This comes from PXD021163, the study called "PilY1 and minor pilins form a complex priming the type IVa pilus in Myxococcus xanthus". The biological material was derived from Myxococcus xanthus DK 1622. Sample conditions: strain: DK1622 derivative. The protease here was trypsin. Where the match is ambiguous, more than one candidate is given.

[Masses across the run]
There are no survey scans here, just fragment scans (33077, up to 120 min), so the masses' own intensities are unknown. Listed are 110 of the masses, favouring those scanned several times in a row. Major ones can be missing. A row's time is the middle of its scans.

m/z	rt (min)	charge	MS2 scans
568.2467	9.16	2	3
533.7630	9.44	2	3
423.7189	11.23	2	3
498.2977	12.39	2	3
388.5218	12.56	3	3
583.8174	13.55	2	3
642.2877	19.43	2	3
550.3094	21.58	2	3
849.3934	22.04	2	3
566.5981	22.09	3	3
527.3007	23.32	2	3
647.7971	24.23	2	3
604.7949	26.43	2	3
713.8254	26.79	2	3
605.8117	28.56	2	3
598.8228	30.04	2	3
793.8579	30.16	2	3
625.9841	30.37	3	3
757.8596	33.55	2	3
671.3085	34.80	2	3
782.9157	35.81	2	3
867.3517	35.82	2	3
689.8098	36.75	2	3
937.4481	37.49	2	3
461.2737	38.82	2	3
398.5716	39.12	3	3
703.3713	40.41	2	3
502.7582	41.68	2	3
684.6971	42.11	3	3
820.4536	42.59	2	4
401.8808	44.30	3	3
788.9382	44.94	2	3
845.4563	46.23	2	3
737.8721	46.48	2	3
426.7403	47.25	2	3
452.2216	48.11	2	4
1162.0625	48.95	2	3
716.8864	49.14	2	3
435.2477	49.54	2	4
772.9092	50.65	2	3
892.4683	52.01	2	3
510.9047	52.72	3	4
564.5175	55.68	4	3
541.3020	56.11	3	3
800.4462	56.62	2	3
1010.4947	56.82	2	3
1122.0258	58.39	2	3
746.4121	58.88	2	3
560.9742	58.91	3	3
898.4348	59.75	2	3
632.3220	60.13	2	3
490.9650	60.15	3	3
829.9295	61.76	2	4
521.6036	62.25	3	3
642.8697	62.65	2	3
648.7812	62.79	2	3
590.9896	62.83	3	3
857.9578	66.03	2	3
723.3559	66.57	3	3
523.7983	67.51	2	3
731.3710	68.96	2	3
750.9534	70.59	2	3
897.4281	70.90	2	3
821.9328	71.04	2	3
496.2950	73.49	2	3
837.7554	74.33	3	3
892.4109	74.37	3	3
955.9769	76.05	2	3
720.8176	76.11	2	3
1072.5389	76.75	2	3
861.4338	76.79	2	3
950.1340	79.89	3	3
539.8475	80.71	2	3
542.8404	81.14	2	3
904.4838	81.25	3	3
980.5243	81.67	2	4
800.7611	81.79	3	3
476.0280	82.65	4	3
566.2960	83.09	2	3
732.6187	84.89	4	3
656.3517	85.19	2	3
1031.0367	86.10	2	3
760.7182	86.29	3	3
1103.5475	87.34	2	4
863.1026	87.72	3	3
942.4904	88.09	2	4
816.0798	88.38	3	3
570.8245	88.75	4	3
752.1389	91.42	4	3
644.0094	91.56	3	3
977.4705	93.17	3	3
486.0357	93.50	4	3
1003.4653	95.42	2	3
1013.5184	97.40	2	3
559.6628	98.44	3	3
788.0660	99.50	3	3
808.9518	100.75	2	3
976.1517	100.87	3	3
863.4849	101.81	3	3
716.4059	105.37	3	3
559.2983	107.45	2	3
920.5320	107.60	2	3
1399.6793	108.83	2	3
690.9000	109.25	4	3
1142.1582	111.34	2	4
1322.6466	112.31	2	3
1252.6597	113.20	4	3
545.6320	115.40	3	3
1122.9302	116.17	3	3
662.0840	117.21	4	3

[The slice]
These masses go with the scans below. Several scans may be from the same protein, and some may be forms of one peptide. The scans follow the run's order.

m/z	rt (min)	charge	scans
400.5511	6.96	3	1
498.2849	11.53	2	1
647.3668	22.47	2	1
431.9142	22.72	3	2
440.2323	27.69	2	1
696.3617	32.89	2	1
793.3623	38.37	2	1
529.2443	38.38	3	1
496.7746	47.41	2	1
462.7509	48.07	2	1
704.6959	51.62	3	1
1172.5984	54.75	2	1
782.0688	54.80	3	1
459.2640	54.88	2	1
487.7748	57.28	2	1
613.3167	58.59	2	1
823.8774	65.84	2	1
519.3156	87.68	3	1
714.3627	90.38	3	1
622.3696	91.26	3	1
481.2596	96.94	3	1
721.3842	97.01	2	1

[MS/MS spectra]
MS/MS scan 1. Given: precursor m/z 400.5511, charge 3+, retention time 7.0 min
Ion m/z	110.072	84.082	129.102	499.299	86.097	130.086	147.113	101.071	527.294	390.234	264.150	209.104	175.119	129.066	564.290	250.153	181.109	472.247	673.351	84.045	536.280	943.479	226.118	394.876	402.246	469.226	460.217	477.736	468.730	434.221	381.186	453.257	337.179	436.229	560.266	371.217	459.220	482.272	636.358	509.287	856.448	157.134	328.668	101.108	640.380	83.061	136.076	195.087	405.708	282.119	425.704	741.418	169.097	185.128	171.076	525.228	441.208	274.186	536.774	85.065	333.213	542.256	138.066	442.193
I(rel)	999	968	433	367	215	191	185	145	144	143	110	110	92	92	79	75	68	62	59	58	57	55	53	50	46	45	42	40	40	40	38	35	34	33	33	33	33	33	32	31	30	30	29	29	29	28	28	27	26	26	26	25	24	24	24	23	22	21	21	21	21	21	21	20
Assignments: {"immonium K-NH3": 84.08, "immonium L/I": 86.10, "internal-GA-CO": 101.07, "a1": 101.11, "immonium H": 110.07, "internal-GA": 129.07, "y1-H2O": 129.10, "y1-NH3": 130.09, "y1": 147.11, "b2-NH3": 169.10, "internal-HG": 195.09, "y5^2": 264.15, "internal-HGS": 282.12, "b7-NH3^2": 328.67, "y3": 333.21, "b7^2": 337.18, "y7^2": 371.22, "internal-HGSV": 381.19, "y4": 390.23, "p-NH3^3": 394.88, "b8^2": 405.71, "b9-NH3^2": 425.70, "b9^2": 434.22, "b5-H2O": 441.21, "b5-NH3": 442.19, "b5": 459.22, "b10-H2O^2": 468.73, "b10-NH3^2": 469.23, "y9^2": 472.25, "b10^2": 477.74, "y5-H2O": 509.29, "y5": 527.29, "y11^2": 536.28, "b6-H2O": 542.26, "b6": 560.27, "y6": 640.38, "b7": 673.35, "y7": 741.42, "y8": 856.45, "y9": 943.48}
Putative IDs: {"KGASDTLHGSVK": "99%"}
From: TonB family protein (MXAN_0821, Q1DE39)

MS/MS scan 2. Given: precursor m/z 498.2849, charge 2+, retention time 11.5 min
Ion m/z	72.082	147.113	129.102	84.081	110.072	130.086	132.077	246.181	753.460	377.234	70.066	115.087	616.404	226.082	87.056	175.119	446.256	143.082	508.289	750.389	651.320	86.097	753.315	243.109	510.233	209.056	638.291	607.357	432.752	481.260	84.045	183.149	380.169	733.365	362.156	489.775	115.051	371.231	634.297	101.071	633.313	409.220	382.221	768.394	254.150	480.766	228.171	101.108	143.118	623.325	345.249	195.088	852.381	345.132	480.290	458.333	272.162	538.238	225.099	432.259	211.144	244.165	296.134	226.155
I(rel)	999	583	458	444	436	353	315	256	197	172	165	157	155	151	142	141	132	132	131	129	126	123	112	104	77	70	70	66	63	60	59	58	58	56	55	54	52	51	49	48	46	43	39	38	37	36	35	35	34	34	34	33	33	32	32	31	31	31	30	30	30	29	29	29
Assignments: {"immonium V": 72.08, "immonium Q-NH3": 84.05, "immonium K-NH3": 84.08, "immonium L/I": 86.10, "a1": 87.06, "immonium Q": 101.07, "immonium K": 101.11, "immonium H": 110.07, "y1-H2O": 129.10, "y1-NH3": 130.09, "y1": 147.11, "internal-HG": 195.09, "b2-H2O": 225.10, "b2-NH3": 226.08, "y2-H2O": 228.17, "b2": 243.11, "y2": 246.18, "internal-GTL-H2O": 254.15, "internal-GTL": 272.16, "internal-HGT": 296.13, "y3": 345.25, "b3-H2O": 362.16, "internal-GTLV": 371.23, "y7^2": 377.23, "b3": 380.17, "internal-HGTL": 409.22, "y8-H2O^2": 432.26, "y8-NH3^2": 432.75, "y4": 458.33, "p-NH3^2": 489.78, "b5": 538.24, "y6": 616.40, "a6": 623.33, "b6-H2O": 633.31, "b6-NH3": 634.30, "b6": 651.32, "b7-NH3": 733.37, "b7": 750.39, "y7": 753.46}
Putative IDs: {"NQHGTLVVK": "99%"}
From: FAS1-like dehydratase domain-containing protein (MXAN_3018, Q1D7Z6)
Probable second peptide in the scan: AAVDQGYDR [z=2] - b2 143.08, y1 175.12, y4 510.23, y5 638.29, y6 753.32, y7 852.38

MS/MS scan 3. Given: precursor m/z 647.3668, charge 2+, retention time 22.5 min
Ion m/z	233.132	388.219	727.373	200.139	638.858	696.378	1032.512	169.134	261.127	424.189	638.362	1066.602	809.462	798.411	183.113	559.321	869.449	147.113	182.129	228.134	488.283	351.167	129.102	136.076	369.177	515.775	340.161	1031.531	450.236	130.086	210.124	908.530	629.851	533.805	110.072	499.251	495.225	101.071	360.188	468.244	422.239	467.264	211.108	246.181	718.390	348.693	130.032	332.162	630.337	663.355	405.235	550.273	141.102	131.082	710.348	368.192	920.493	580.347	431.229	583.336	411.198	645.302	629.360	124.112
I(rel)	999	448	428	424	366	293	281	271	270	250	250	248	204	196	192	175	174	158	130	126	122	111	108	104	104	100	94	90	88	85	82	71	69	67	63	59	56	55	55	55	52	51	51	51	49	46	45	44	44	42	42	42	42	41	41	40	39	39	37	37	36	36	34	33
Assignments: {"a1": 101.07, "immonium H": 110.07, "y1-H2O": 129.10, "y1-NH3": 130.09, "y1": 147.11, "a2": 200.14, "b2-H2O": 210.12, "b2-NH3": 211.11, "b2": 228.13, "y2": 246.18, "y7^2": 348.69, "b4-H2O": 368.19, "b4-NH3": 369.18, "y8^2": 405.24, "b5-H2O": 467.26, "b5-NH3": 468.24, "y5": 488.28, "b11-H2O^2": 515.78, "y11^2": 533.81, "y6": 559.32, "b6-H2O": 580.35, "y12^2": 583.34, "p-H2O^2": 638.36, "p-NH3^2": 638.86, "y7": 696.38, "b7-NH3": 718.39, "y8": 809.46, "y9": 908.53, "b11-NH3": 1031.53, "y11": 1066.60}
Putative IDs: {"QVGTVIHAGANVK": "99%"}
From: Large ribosomal subunit protein bL27 (rpmA, Q1DC96)
Probable second peptide in the scan: M[+15.9949]IYAAPNQPGSK [z=2] - b2 261.13, y4 388.22, b3 424.19, b4 495.23, y7 727.37, y8 798.41, y9 869.45, y10 1032.51

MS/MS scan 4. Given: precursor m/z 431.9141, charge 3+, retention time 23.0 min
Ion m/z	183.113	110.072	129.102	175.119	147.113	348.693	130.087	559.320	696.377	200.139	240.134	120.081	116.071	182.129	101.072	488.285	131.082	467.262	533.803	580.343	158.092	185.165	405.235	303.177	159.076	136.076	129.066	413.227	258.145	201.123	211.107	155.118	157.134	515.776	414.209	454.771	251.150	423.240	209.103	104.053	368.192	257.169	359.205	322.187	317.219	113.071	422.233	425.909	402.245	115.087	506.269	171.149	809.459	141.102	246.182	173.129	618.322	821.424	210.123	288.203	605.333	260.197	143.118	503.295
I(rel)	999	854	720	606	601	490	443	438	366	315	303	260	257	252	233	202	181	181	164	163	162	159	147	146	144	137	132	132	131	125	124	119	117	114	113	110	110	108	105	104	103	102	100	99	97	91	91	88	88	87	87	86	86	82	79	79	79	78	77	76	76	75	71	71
The same neutral mass as scan 3, in a different charge state. Shared peaks include scan 3's y2, y5, y6, y7, y7^2, y8, y8^2 and y11^2.
Assignments: {"a1": 101.07, "immonium H": 110.07, "internal-AG": 129.07, "y1-H2O": 129.10, "y1-NH3": 130.09, "internal-GT-CO": 131.08, "y1": 147.11, "internal-GT": 159.08, "internal-TV-CO": 173.13, "internal-TV-H2O": 183.11, "a2": 200.14, "internal-TV": 201.12, "internal-HA": 209.10, "b2-H2O": 210.12, "b2-NH3": 211.11, "internal-VGT-H2O": 240.13, "y2": 246.18, "internal-IH": 251.15, "internal-VGT": 258.15, "internal-IHA": 322.19, "y7^2": 348.69, "b7-H2O^2": 359.21, "b4-H2O": 368.19, "y8^2": 405.24, "b9-H2O^2": 423.24, "p-H2O^3": 425.91, "y9^2": 454.77, "b5-H2O": 467.26, "y5": 488.29, "b11-H2O^2": 515.78, "y11^2": 533.80, "y6": 559.32, "b6-H2O": 580.34, "y7": 696.38, "y8": 809.46}
Putative IDs: {"QVGTVIHAGANVK": "99%"}
From: Large ribosomal subunit protein bL27 (rpmA, Q1DC96)

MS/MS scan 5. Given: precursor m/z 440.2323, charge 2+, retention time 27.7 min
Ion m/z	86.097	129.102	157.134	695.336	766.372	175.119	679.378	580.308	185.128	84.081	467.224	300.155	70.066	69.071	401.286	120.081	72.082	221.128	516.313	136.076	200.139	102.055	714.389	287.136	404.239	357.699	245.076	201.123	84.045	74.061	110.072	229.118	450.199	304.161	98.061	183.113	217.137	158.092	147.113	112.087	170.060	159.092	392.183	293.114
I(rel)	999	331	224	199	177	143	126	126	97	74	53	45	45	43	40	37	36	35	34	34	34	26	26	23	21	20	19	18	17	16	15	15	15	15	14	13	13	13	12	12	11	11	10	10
Assignments: {"immonium E-H2O": 84.05, "immonium L/I": 86.10, "immonium E": 102.06, "immonium R-NH3": 112.09, "immonium Y": 136.08, "a2": 157.13, "y1-NH3": 158.09, "y1": 175.12, "b2": 185.13, "internal-DL-CO": 201.12, "internal-DL": 229.12, "y2-NH3": 287.14, "internal-YE": 293.11, "b3": 300.16, "y2": 304.16, "internal-DLY": 392.18, "y3-NH3": 450.20, "y3": 467.22, "y4": 580.31, "y5": 695.34, "y6": 766.37}
Putative IDs: {"IADLYER": "99%"}
From: FAS1-like dehydratase domain-containing protein (MXAN_3018, Q1D7Z6)

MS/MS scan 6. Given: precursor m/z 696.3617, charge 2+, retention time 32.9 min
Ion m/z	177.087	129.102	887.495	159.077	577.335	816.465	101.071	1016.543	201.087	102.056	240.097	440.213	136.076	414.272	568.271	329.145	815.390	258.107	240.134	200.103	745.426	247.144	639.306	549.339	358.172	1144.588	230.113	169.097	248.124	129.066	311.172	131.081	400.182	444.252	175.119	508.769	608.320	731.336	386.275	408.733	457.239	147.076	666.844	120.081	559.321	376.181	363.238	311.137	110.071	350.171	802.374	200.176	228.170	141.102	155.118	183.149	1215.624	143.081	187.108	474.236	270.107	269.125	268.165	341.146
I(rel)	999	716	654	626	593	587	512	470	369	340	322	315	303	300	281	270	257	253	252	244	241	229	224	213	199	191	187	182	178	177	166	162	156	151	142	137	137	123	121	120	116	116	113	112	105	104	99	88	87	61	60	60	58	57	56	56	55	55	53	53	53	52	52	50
Assignments: {"immonium Q": 101.07, "immonium E": 102.06, "immonium Y": 136.08, "internal-PA-CO": 141.10, "internal-AA": 143.08, "y2-H2O": 159.08, "internal-PA": 169.10, "y2": 177.09, "internal-VS": 187.11, "internal-QA": 200.10, "a2": 200.18, "internal-AE": 201.09, "b2": 228.17, "y3-H2O": 230.11, "internal-EQ-H2O": 240.10, "internal-PAA": 240.13, "y3": 248.12, "internal-EQ": 258.11, "internal-AEQ-H2O": 311.14, "internal-PAAA": 311.17, "internal-AEQ": 329.15, "internal-SVY": 350.17, "y4-H2O": 358.17, "y4": 376.18, "a4": 386.28, "internal-AAEQ": 400.18, "b8^2": 408.73, "b4": 414.27, "internal-PAAAE": 440.21, "b9^2": 444.25, "b10^2": 508.77, "a5": 549.34, "b5-H2O": 559.32, "internal-PAAAEQ": 568.27, "b5": 577.34, "b12^2": 608.32, "b7": 745.43, "y9": 815.39, "b8": 816.47, "b9": 887.50, "b10": 1016.54, "b11": 1144.59, "b12": 1215.62}
Putative IDs: {"KVSVYPAAAEQASA": "99%"}
From: Large ribosomal subunit protein bL27 (rpmA, Q1DC96)

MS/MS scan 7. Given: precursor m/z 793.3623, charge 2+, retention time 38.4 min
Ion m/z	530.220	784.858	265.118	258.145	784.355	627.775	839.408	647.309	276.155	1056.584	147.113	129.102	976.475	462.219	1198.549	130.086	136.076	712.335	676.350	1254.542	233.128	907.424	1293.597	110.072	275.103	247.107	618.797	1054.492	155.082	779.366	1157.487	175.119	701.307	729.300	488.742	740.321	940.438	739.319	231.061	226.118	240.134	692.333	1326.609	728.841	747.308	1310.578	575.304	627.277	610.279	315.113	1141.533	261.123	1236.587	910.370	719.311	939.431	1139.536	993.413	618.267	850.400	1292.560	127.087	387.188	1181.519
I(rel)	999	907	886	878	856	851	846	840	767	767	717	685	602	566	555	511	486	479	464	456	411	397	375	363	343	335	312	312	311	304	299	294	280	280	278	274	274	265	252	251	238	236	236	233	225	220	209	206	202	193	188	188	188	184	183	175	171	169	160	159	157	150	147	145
Assignments: {"immonium H": 110.07, "internal-GP-CO": 127.09, "y1-H2O": 129.10, "y1-NH3": 130.09, "immonium Y": 136.08, "y1": 147.11, "internal-GP": 155.08, "internal-PY-CO": 233.13, "y2-H2O": 258.15, "internal-PY": 261.12, "a2": 265.12, "b2-H2O": 275.10, "y2": 276.16, "y3-H2O": 387.19, "y4": 462.22, "y8^2": 488.74, "y5": 575.30, "y10-NH3^2": 610.28, "y10^2": 618.80, "y11^2": 647.31, "y6": 676.35, "a6": 719.31, "y12^2": 728.84, "b6-H2O": 729.30, "b6": 747.31, "p-H2O^2": 784.36, "p-H2O^2 iso1": 784.86, "y7": 839.41, "b7": 910.37, "y8": 976.48, "b8-H2O": 993.41, "y9": 1139.54, "b10": 1181.52, "y10": 1236.59, "b11-H2O": 1292.56, "y11": 1293.60, "b11": 1310.58}
Putative IDs: {"EYGPYHYTLGEEK": "99%"}
From: FAS1-like dehydratase domain-containing protein (MXAN_3018, Q1D7Z6)

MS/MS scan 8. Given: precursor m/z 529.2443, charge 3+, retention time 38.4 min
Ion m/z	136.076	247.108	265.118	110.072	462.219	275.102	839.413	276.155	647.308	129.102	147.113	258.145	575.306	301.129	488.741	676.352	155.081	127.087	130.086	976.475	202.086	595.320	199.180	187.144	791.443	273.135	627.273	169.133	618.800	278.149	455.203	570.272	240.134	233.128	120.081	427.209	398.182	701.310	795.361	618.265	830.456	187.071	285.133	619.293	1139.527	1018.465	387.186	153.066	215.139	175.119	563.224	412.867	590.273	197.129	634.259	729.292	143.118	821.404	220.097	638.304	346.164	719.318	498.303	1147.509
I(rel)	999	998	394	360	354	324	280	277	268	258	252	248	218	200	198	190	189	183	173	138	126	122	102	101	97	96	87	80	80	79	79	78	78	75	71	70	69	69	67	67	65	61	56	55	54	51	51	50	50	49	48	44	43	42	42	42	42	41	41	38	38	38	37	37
Same neutral mass as scan 7, in a different charge state and at about the same time. The peaks in common include scan 7's y5, y6, y7, y8, y8^2, y9, y10^2 and y11^2.
Assignments: {"immonium H": 110.07, "internal-GP-CO": 127.09, "y1-H2O": 129.10, "y1-NH3": 130.09, "immonium Y": 136.08, "y1": 147.11, "internal-GP": 155.08, "internal-GE": 187.07, "internal-TL-CO": 187.14, "internal-TL-H2O": 197.13, "internal-TL": 215.14, "y2-H2O": 258.15, "a2": 265.12, "internal-YH-CO": 273.14, "b2-H2O": 275.10, "y2": 276.16, "internal-YH": 301.13, "y3-H2O": 387.19, "internal-PYH": 398.18, "y10^3": 412.87, "internal-GPYH": 455.20, "y4": 462.22, "y8^2": 488.74, "y9^2": 570.27, "y5": 575.31, "y10^2": 618.80, "y11-H2O^2": 638.30, "y11^2": 647.31, "y6": 676.35, "b6-H2O": 729.29, "y7-H2O": 821.40, "y7": 839.41, "y8": 976.48, "y9": 1139.53}
Putative IDs: {"EYGPYHYTLGEEK": "99%"}
From: FAS1-like dehydratase domain-containing protein (MXAN_3018, Q1D7Z6)

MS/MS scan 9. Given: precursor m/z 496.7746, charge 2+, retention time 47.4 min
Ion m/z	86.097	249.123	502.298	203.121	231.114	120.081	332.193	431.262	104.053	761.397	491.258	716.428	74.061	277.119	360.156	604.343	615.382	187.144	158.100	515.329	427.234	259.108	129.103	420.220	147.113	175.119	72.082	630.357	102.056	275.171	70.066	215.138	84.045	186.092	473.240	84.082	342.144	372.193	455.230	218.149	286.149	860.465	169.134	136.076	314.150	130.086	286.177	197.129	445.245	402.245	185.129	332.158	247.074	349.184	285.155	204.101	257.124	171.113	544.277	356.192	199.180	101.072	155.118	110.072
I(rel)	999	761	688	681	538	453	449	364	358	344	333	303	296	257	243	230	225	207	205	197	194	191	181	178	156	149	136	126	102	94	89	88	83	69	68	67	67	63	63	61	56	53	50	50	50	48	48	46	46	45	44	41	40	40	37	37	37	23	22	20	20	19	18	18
Assignments: {"immonium V": 72.08, "immonium T": 74.06, "immonium E-H2O": 84.05, "immonium K-NH3": 84.08, "immonium L/I": 86.10, "a1": 102.06, "immonium F": 120.08, "y1-H2O": 129.10, "y1-NH3": 130.09, "y1": 147.11, "internal-AV": 171.11, "internal-LA": 185.13, "internal-TL-CO": 187.14, "internal-TL-H2O": 197.13, "internal-TL": 215.14, "y2": 218.15, "a2": 249.12, "b2-H2O": 259.11, "y3": 275.17, "b2": 277.12, "internal-AVGG": 285.16, "internal-TLA": 286.18, "y4": 332.19, "b3-H2O": 360.16, "y5": 431.26, "b4-H2O": 473.24, "y6": 502.30, "b5-H2O": 544.28, "y7": 615.38, "y8": 716.43}
Putative IDs: {"EFTLAVGGAK": "99%"}
From: FAS1-like dehydratase domain-containing protein (MXAN_3018, Q1D7Z6)

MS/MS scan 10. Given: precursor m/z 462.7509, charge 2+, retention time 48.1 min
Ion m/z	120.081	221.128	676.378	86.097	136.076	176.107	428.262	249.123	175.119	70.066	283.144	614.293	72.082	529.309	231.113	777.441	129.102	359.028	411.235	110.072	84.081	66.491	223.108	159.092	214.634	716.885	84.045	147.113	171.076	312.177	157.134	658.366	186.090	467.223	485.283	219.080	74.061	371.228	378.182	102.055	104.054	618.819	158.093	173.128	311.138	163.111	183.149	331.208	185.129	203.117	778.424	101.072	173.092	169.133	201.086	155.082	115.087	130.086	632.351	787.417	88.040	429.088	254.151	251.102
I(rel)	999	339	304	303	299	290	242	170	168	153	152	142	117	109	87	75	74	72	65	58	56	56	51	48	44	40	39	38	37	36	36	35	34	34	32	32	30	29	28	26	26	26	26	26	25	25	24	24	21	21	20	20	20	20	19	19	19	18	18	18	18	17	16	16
Assignments: {"immonium P": 70.07, "immonium V": 72.08, "immonium T": 74.06, "immonium F": 120.08, "internal-PG": 155.08, "y1-NH3": 158.09, "y1": 175.12, "y4^2": 214.63, "a2": 221.13, "b2-H2O": 231.11, "b2": 249.12, "internal-PGV": 254.15, "y3": 331.21, "b3-H2O": 378.18, "y4-NH3": 411.24, "y4": 428.26, "y5": 529.31, "y6-H2O": 658.37, "y6": 676.38}
Putative IDs: {"FTFTPGVR": "99%"}
From: TonB family protein (MXAN_0821, Q1DE39)

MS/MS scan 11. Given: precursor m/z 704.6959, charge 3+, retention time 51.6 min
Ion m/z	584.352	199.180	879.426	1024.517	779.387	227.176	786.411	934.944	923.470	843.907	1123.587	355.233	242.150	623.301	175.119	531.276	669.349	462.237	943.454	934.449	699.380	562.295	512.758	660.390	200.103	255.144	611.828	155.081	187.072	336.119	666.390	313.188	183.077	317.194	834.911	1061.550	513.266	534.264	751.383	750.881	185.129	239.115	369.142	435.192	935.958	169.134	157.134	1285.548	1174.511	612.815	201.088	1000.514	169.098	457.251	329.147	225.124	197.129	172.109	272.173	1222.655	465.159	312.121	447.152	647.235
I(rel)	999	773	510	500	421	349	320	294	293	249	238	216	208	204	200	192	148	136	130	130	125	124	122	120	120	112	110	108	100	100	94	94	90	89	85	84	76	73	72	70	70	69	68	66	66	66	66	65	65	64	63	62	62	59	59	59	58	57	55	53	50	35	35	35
Assignments: {"internal-PA": 169.10, "internal-QA-CO": 172.11, "y1": 175.12, "internal-AE-H2O": 183.08, "internal-EG": 187.07, "a2": 199.18, "internal-QA": 200.10, "internal-AE": 201.09, "b2": 227.18, "internal-TH": 239.12, "internal-LQ": 242.15, "internal-LQA": 313.19, "y3": 317.19, "internal-QAE": 329.15, "internal-GYD": 336.12, "b3": 355.23, "y9^2": 462.24, "internal-EGYD": 465.16, "y10^2": 512.76, "y11^2": 562.30, "y6": 584.35, "y12^2": 611.83, "y13^2": 669.35, "y7": 699.38, "y14^2": 750.88, "y14^2 iso1": 751.38, "y15^2": 779.39, "y8": 786.41, "y16-H2O^2": 834.91, "y16^2": 843.91, "y17^2": 879.43, "y9": 923.47, "y18-H2O^2": 934.45, "y18-NH3^2": 934.94, "y18^2": 943.45, "y10": 1024.52, "y11": 1123.59, "y12": 1222.66}
Putative IDs: {"ILQAEGYDVVTHSDPAVAAR": "99%"}
From: Response regulator (MXAN_4675, Q1D3D2)

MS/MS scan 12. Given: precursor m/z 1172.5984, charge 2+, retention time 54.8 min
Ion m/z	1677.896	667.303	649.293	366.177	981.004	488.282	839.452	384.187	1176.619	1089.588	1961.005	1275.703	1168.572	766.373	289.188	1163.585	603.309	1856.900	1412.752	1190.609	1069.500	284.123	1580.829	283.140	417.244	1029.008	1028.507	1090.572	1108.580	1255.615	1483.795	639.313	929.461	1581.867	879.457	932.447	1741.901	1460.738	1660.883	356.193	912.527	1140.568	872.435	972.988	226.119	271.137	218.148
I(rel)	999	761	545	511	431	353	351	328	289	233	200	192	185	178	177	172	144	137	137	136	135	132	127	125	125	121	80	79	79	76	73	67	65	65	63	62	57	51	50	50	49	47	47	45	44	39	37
Assignments: {"y2": 218.15, "b3": 226.12, "internal-AQA": 271.14, "b4": 283.14, "internal-PGE": 284.12, "y3": 289.19, "a5": 356.19, "b5-H2O": 366.18, "b5": 384.19, "y4": 417.24, "y5": 488.28, "y6": 603.31, "a8": 639.31, "b8-H2O": 649.29, "b8": 667.30, "y7": 766.37, "y16^2": 839.45, "y8": 879.46, "b11": 932.45, "y19^2": 981.00, "b21^2": 1028.51, "b21^2 iso1": 1029.01, "b12": 1069.50, "y10": 1089.59, "p-H2O^2": 1163.59, "b13": 1168.57, "y11": 1176.62, "b14": 1255.62, "y12": 1275.70, "y13": 1412.75, "y14": 1483.80, "y15": 1580.83, "y16-NH3": 1660.88, "y16": 1677.90, "b18": 1741.90, "b19": 1856.90, "y19": 1961.01}
Putative IDs: {"PGAGTPGEPPAHVSPLLYDAQAAK": "99%"}
From: FAS1-like dehydratase domain-containing protein (MXAN_3018, Q1D7Z6)

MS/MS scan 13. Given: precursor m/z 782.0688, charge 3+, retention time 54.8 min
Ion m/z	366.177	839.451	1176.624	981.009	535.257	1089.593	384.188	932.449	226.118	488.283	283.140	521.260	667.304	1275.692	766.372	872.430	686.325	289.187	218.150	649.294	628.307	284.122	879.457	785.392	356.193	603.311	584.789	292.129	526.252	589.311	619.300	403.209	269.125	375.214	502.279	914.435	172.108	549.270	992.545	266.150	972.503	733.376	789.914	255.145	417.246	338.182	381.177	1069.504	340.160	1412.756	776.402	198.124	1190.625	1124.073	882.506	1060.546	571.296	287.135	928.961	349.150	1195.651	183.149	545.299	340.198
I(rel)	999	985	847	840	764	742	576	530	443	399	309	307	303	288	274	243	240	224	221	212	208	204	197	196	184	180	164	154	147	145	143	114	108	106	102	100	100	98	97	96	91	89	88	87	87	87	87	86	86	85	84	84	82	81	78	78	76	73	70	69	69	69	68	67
Same neutral mass as scan 12, in a different charge state and at about the same time. Shared peaks include scan 12's y7, y8, y10, y11, y12, y13, y16^2 and y19^2.
Assignments: {"a3": 198.12, "y2": 218.15, "b3": 226.12, "a4": 255.15, "internal-PPA": 266.15, "b4": 283.14, "internal-PGE": 284.12, "internal-GAGT": 287.14, "y3": 289.19, "a5": 356.19, "b5-H2O": 366.18, "internal-PGEP": 381.18, "b5": 384.19, "internal-PPAH": 403.21, "y4": 417.25, "y5": 488.28, "internal-PPAHV": 502.28, "b12-H2O^2": 526.25, "b12^2": 535.26, "y10^2": 545.30, "internal-PGEPPA": 549.27, "b13^2": 584.79, "internal-PPAHVS": 589.31, "y6": 603.31, "b14-H2O^2": 619.30, "b14^2": 628.31, "b8-H2O": 649.29, "b8": 667.30, "b16^2": 733.38, "y7": 766.37, "b17^2": 789.91, "y16^2": 839.45, "y8": 879.46, "b11-H2O": 914.44, "b19^2": 928.96, "b11": 932.45, "y19-NH3^2": 972.50, "y19^2": 981.01, "y9": 992.55, "b12": 1069.50, "y10": 1089.59, "y23^2": 1124.07, "y11": 1176.62, "y12": 1275.69, "y13": 1412.76}
Putative IDs: {"PGAGTPGEPPAHVSPLLYDAQAAK": "99%"}
From: FAS1-like dehydratase domain-containing protein (MXAN_3018, Q1D7Z6)

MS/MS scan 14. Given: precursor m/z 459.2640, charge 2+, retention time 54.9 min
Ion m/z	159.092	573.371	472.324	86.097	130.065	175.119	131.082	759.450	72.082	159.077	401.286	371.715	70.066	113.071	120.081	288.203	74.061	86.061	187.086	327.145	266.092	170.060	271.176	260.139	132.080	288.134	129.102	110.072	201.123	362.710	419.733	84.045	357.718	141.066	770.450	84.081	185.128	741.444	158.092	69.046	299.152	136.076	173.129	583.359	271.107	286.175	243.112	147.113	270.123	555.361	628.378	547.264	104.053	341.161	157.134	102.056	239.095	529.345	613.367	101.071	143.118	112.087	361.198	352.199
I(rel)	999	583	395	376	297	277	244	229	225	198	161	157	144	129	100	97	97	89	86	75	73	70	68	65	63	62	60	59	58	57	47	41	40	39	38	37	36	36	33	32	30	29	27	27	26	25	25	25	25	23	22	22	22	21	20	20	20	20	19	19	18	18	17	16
Assignments: {"immonium T": 74.06, "immonium L/I": 86.10, "immonium R-NH3": 112.09, "a2": 131.08, "b2-H2O": 141.07, "internal-AI-CO": 157.13, "y1-NH3": 158.09, "b2": 159.08, "immonium W": 159.09, "y1": 175.12, "internal-AI": 185.13, "internal-TW-CO": 260.14, "internal-TW-H2O": 270.12, "y2-NH3": 271.18, "internal-TAI": 286.18, "internal-TW": 288.13, "y2": 288.20, "b3-H2O": 327.15, "y6-NH3^2": 371.72, "y3": 401.29, "y4": 472.32, "y5-H2O": 555.36, "y5": 573.37, "y6-H2O": 741.44, "y6": 759.45}
Putative IDs: {"GTWTAIIR": "99%"}
From: FAS1-like dehydratase domain-containing protein (MXAN_3018, Q1D7Z6)

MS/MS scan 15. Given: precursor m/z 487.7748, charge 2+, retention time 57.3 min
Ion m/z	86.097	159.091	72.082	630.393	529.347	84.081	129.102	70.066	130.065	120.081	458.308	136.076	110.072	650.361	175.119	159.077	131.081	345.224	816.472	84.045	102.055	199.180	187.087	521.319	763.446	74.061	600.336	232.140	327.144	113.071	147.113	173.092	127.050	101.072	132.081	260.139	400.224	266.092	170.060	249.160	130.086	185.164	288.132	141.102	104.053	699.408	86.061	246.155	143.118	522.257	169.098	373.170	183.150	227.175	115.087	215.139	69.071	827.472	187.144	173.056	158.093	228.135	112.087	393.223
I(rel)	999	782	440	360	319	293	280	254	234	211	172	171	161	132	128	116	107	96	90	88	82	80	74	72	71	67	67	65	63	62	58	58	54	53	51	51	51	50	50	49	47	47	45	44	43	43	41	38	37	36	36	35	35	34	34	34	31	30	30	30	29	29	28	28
Against scan 14, this peptide measures about 57.02 Da heavier. Shared peaks include scan 14's b2. Shifted by that mass: scan 14's y1 to 232.14 (y2 here), y2 to 345.22 (y3 here), y3 to 458.31 (y4 here), y4 to 529.35 (y5 here), y5 to 630.39 (y6 here).
Assignments: {"immonium T": 74.06, "immonium L/I": 86.10, "immonium R-NH3": 112.09, "a2": 131.08, "b2": 159.08, "immonium W": 159.09, "internal-TA": 173.09, "internal-II-CO": 199.18, "internal-II": 227.18, "y2": 232.14, "internal-TW-CO": 260.14, "internal-TW": 288.13, "b3-H2O": 327.14, "y3": 345.22, "y7-NH3^2": 400.22, "y4": 458.31, "y5": 529.35, "y6": 630.39, "y7": 816.47}
Putative IDs: {"GTWTAIIRG": "99%"}
From: FAS1-like dehydratase domain-containing protein (MXAN_3018, Q1D7Z6)
Probable second peptide in the scan: KVTAEAVIEAFRK [z=3] - y1 147.11, y4 521.32, b6 600.34, y5 650.36, y6 763.45

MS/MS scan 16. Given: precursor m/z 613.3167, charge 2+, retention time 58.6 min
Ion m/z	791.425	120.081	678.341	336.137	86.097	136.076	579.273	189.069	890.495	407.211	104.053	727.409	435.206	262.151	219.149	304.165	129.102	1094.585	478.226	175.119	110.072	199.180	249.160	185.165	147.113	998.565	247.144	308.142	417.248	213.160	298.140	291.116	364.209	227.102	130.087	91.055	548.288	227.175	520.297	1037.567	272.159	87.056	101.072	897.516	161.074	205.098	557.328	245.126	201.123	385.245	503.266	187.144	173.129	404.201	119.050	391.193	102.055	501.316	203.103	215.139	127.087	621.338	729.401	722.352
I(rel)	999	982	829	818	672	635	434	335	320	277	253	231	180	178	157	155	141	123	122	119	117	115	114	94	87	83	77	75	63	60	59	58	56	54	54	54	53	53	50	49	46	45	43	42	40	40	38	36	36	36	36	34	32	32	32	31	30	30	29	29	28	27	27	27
Assignments: {"immonium L/I": 86.10, "immonium E": 102.06, "immonium M": 104.05, "immonium F": 120.08, "a2": 161.07, "internal-VT-CO": 173.13, "y1": 175.12, "internal-VI-CO": 185.17, "b2": 189.07, "internal-VT": 201.12, "internal-GF": 205.10, "internal-VI": 213.16, "internal-FV-CO": 219.15, "y2-NH3": 245.13, "internal-FV": 247.14, "y2": 262.15, "internal-GFV": 304.17, "a3": 308.14, "b3": 336.14, "y3": 391.19, "a4": 407.21, "internal-GFVI": 417.25, "b4": 435.21, "y4": 478.23, "a5": 520.30, "b5": 548.29, "y5": 579.27, "y6": 678.34, "y7": 791.43, "y8": 890.50, "y9": 1037.57, "y10": 1094.59}
Putative IDs: {"MGFVIVTSESR": "99%"}
From: FAS1-like dehydratase domain-containing protein (MXAN_3018, Q1D7Z6)
Probable second peptide in the scan: ILTGLPEGAVVR [z=2] - b2 227.18, b4 385.25, y5 501.32, y7 727.41, y9 897.52, y10 998.57

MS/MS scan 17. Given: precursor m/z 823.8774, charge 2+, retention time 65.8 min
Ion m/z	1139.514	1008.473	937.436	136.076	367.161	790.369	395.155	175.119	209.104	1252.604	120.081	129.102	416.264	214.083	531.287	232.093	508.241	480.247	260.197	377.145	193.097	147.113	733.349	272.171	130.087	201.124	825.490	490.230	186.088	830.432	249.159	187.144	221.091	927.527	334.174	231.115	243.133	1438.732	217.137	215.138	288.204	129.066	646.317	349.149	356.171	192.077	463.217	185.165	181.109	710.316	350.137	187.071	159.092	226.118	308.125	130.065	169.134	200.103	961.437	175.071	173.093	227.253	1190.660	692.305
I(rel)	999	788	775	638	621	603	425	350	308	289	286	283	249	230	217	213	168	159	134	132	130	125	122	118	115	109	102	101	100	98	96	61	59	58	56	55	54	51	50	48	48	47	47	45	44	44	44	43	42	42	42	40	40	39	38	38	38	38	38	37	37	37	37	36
Assignments: {"immonium F": 120.08, "immonium Y": 136.08, "b2": 175.07, "y1": 175.12, "internal-GY-CO": 193.10, "b3-H2O": 214.08, "internal-GY": 221.09, "b3": 232.09, "y2": 288.20, "internal-SGY": 308.13, "internal-GYI": 334.17, "a4": 367.16, "b4-H2O": 377.15, "b4": 395.16, "y3": 416.26, "a5": 480.25, "b5-H2O": 490.23, "b5": 508.24, "y4": 531.29, "y5": 646.32, "b7-H2O": 692.31, "b7": 710.32, "y6": 733.35, "y7": 790.37, "y8": 937.44, "y9": 1008.47, "y10": 1139.51, "y11": 1252.60}
Putative IDs: {"SSGYIMAFGSDDQLR": "99%"}
From: TonB family protein (MXAN_0821, Q1DE39)

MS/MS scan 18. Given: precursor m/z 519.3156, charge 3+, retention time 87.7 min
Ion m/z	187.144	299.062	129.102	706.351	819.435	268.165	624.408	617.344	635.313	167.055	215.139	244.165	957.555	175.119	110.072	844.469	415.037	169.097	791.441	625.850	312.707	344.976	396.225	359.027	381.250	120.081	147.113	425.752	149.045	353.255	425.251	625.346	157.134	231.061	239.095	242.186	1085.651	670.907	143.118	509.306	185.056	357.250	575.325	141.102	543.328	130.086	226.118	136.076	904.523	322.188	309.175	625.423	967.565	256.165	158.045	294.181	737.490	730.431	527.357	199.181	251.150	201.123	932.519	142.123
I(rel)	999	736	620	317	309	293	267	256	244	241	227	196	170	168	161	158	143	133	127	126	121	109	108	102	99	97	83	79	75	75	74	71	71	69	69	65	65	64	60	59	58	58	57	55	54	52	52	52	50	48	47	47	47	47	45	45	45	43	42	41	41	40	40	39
Assignments: {"y1-H2O": 129.10, "y1-NH3": 130.09, "immonium Y": 136.08, "y1": 147.11, "y2": 244.17, "internal-PAV": 268.17, "y6^2": 312.71, "y3": 357.25, "internal-LPAV": 381.25, "y5": 527.36, "y6": 624.41, "b5": 635.31, "b6": 706.35, "y7": 737.49, "a7": 791.44, "b7": 819.44, "a8": 904.52, "b8": 932.52}
Putative IDs: {"RSYIDAILPAVLPK": "90%"}
From: TonB family protein (MXAN_0821, Q1DE39)

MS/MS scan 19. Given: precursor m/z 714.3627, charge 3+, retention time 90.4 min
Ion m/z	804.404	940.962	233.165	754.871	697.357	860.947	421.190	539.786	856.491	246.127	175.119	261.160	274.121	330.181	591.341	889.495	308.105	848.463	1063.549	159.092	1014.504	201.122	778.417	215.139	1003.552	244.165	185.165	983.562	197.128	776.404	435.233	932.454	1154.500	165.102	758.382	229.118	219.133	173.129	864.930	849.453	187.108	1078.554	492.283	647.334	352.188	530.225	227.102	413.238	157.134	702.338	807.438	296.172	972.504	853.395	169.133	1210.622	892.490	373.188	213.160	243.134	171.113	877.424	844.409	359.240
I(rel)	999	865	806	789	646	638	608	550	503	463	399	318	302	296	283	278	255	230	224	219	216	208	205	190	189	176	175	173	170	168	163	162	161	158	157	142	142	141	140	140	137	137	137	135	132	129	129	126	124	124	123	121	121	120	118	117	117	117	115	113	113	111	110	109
Assignments: {"internal-TV-CO": 173.13, "y1": 175.12, "internal-LV-CO": 185.17, "internal-IT-H2O": 197.13, "internal-TV": 201.12, "internal-LV": 213.16, "internal-IT": 215.14, "a2": 233.17, "internal-C[+57.0215]L-CO": 246.13, "b2": 261.16, "internal-C[+57.0215]L": 274.12, "y4^2": 296.17, "internal-FC[+57.0215]": 308.11, "internal-C[+57.0215]LV": 373.19, "b3": 421.19, "y3": 435.23, "y9^2": 539.79, "y4": 591.34, "y12^2": 697.36, "y13^2": 754.87, "y14^2": 804.40, "y15^2": 860.95, "y7-NH3": 877.42, "y16-NH3^2": 932.45, "y16^2": 940.96, "y17^2": 1014.50, "y9": 1078.55}
Putative IDs: {"IFC[+57.0215]LVDTVDAITSDRPYR": "99%"}
From: Response regulator (MXAN_4675, Q1D3D2)

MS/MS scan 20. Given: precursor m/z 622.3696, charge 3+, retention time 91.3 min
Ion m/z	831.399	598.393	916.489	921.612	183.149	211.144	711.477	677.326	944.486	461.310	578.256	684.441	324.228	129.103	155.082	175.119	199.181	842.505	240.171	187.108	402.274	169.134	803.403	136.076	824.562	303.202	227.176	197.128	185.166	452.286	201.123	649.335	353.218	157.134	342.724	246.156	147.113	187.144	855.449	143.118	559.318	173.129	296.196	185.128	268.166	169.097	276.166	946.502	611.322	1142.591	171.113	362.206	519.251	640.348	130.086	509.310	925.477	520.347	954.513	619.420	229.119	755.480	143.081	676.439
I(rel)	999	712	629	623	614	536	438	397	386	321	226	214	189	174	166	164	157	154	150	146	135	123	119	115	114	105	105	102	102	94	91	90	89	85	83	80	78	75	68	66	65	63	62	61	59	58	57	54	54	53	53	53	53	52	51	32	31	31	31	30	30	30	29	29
Assignments: {"y1-H2O": 129.10, "y1-NH3": 130.09, "immonium Y": 136.08, "y1": 147.11, "internal-PG": 155.08, "internal-VP-CO": 169.13, "internal-IP-CO": 183.15, "internal-VP": 197.13, "internal-IL-CO": 199.18, "internal-EV-CO": 201.12, "internal-IP": 211.14, "internal-IL": 227.18, "internal-EV": 229.12, "internal-PVV": 296.20, "y3": 303.20, "internal-IPI": 324.23, "internal-PVVG": 353.22, "y4": 402.27, "internal-PVVGV": 452.29, "y9^2": 461.31, "internal-PILPV": 520.35, "b4": 578.26, "y6": 598.39, "internal-PILPVV": 619.42, "a5": 649.34, "b5": 677.33, "y7": 711.48, "a7": 803.40, "y8": 824.56, "b7": 831.40, "a8": 916.49, "y9": 921.61, "b8": 944.49}
Putative IDs: {"REYEVPGIPILPVVGVK": "99%"}
From: TonB family protein (MXAN_0821, Q1DE39)
Probable second peptide in the scan: LGPAVAMVADVSAPTLVVR [z=3] - b2 171.11, y1 175.12, b3 268.17, b6 509.31, b7 640.35, y6 684.44, y7 755.48, y8 842.51, b10 925.48

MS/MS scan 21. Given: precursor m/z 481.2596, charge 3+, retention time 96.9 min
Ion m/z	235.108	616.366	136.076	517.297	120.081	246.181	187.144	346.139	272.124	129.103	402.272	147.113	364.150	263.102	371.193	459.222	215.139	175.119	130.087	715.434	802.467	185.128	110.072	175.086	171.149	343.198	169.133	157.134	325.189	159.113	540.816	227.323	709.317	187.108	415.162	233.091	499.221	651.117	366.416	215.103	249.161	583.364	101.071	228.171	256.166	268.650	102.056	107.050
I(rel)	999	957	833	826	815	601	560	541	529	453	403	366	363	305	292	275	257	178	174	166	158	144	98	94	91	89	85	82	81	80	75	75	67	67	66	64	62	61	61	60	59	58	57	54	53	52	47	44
Assignments: {"immonium F": 120.08, "y1-H2O": 129.10, "y1-NH3": 130.09, "immonium Y": 136.08, "y1": 147.11, "internal-SV-CO": 159.11, "internal-SV": 187.11, "internal-TL-CO": 187.14, "internal-VD": 215.10, "internal-TL": 215.14, "y2-H2O": 228.17, "a2": 235.11, "y2": 246.18, "internal-GVV": 256.17, "b2": 263.10, "internal-VDG": 272.12, "b3-H2O": 346.14, "b3": 364.15, "internal-VVDG": 371.19, "y4": 402.27, "b4-H2O": 459.22, "y5": 517.30, "y6": 616.37, "b6-H2O": 709.32, "y7": 715.43, "y8": 802.47}
Putative IDs: {"DFTLYSVVDGVVK": "99%"}
From: Large ribosomal subunit protein bL27 (rpmA, Q1DC96)

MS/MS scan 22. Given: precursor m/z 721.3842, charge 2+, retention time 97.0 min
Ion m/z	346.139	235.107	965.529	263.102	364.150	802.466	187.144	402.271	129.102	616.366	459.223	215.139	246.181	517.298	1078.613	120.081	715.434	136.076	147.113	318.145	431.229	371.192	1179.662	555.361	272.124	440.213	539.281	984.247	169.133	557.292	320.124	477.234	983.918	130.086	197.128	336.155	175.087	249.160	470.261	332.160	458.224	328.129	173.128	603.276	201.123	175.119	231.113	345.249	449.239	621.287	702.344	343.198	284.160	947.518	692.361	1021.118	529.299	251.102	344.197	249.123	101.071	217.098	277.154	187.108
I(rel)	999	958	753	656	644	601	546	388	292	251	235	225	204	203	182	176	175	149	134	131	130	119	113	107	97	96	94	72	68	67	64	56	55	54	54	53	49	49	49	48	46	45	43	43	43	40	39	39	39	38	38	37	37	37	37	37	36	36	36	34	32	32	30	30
Same neutral mass as scan 21, at another charge and at about the same time. The peaks in common include that scan's b3, y1, y2, y4, y5, y6, y7 and y8.
Assignments: {"immonium F": 120.08, "y1-H2O": 129.10, "y1-NH3": 130.09, "immonium Y": 136.08, "y1": 147.11, "internal-SV": 187.11, "internal-TL-CO": 187.14, "internal-TL-H2O": 197.13, "internal-TL": 215.14, "internal-FT-H2O": 231.11, "a2": 235.11, "y2": 246.18, "internal-FT": 249.12, "internal-LY-CO": 249.16, "internal-YS": 251.10, "b2": 263.10, "internal-VDG": 272.12, "internal-LY": 277.15, "a3": 336.16, "y3": 345.25, "b3-H2O": 346.14, "b3": 364.15, "internal-VVDG": 371.19, "y4": 402.27, "a4": 449.24, "b4-H2O": 459.22, "b4": 477.23, "y5": 517.30, "y6": 616.37, "y7": 715.43, "y8": 802.47, "y9-H2O": 947.52, "y9": 965.53, "y10": 1078.61, "y11": 1179.66}
Putative IDs: {"DFTLYSVVDGVVK": "99%"}
From: Large ribosomal subunit protein bL27 (rpmA, Q1DC96)

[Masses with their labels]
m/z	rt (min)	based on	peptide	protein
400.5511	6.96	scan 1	KGASDTLHGSVK	TonB family protein (Q1DE39)
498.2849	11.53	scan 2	NQHGTLVVK	FAS1-like dehydratase domain-containing protein (Q1D7Z6)
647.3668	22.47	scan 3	QVGTVIHAGANVK	rpmA
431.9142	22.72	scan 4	QVGTVIHAGANVK	rpmA
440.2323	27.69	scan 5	IADLYER	FAS1-like dehydratase domain-containing protein (Q1D7Z6)
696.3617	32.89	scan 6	KVSVYPAAAEQASA	rpmA
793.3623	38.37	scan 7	EYGPYHYTLGEEK	FAS1-like dehydratase domain-containing protein (Q1D7Z6)
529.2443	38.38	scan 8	EYGPYHYTLGEEK	FAS1-like dehydratase domain-containing protein (Q1D7Z6)
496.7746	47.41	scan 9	EFTLAVGGAK	FAS1-like dehydratase domain-containing protein (Q1D7Z6)
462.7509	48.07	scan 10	FTFTPGVR	TonB family protein (Q1DE39)
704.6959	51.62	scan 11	ILQAEGYDVVTHSDPAVAAR	Response regulator (Q1D3D2)
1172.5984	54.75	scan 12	PGAGTPGEPPAHVSPLLYDAQAAK	FAS1-like dehydratase domain-containing protein (Q1D7Z6)
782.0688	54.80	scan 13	PGAGTPGEPPAHVSPLLYDAQAAK	FAS1-like dehydratase domain-containing protein (Q1D7Z6)
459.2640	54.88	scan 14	GTWTAIIR	FAS1-like dehydratase domain-containing protein (Q1D7Z6)
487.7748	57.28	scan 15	GTWTAIIRG	FAS1-like dehydratase domain-containing protein (Q1D7Z6)
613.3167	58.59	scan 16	MGFVIVTSESR	FAS1-like dehydratase domain-containing protein (Q1D7Z6)
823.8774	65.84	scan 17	SSGYIMAFGSDDQLR	TonB family protein (Q1DE39)
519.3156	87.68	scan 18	RSYIDAILPAVLPK	TonB family protein (Q1DE39)
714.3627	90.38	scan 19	IFC[+57.0215]LVDTVDAITSDRPYR	Response regulator (Q1D3D2)
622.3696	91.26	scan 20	REYEVPGIPILPVVGVK	TonB family protein (Q1DE39)
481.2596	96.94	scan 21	DFTLYSVVDGVVK	rpmA
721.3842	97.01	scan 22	DFTLYSVVDGVVK	rpmA

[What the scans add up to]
- Scans 1, 10, 17, 18 and 20: 5 peptides of TonB family protein (MXAN_0821, Q1DE39). These scans cover residues 362-373, 399-412, 453-467, 608-615 and 901-917 of its 920 residues.
- Scans 2, 5, 7, 8, 9, 12, 13, 14, 15 and 16: 8 peptides of FAS1-like dehydratase domain-containing protein (MXAN_3018, Q1D7Z6). These scans cover residues 11-23, 26-59, 122-128 and 131-159 of its 159 residues.
- Scans 3, 4, 6, 21 and 22: 3 peptides of Large ribosomal subunit protein bL27 (rpmA, Q1DC96). These scans cover residues 40-52, 56-68 and 78-91 of its 91 residues.
- Scans 11 and 19: 2 peptides of Response regulator (MXAN_4675, Q1D3D2). These scans cover residues 20-39 and 283-300 of its 371 residues.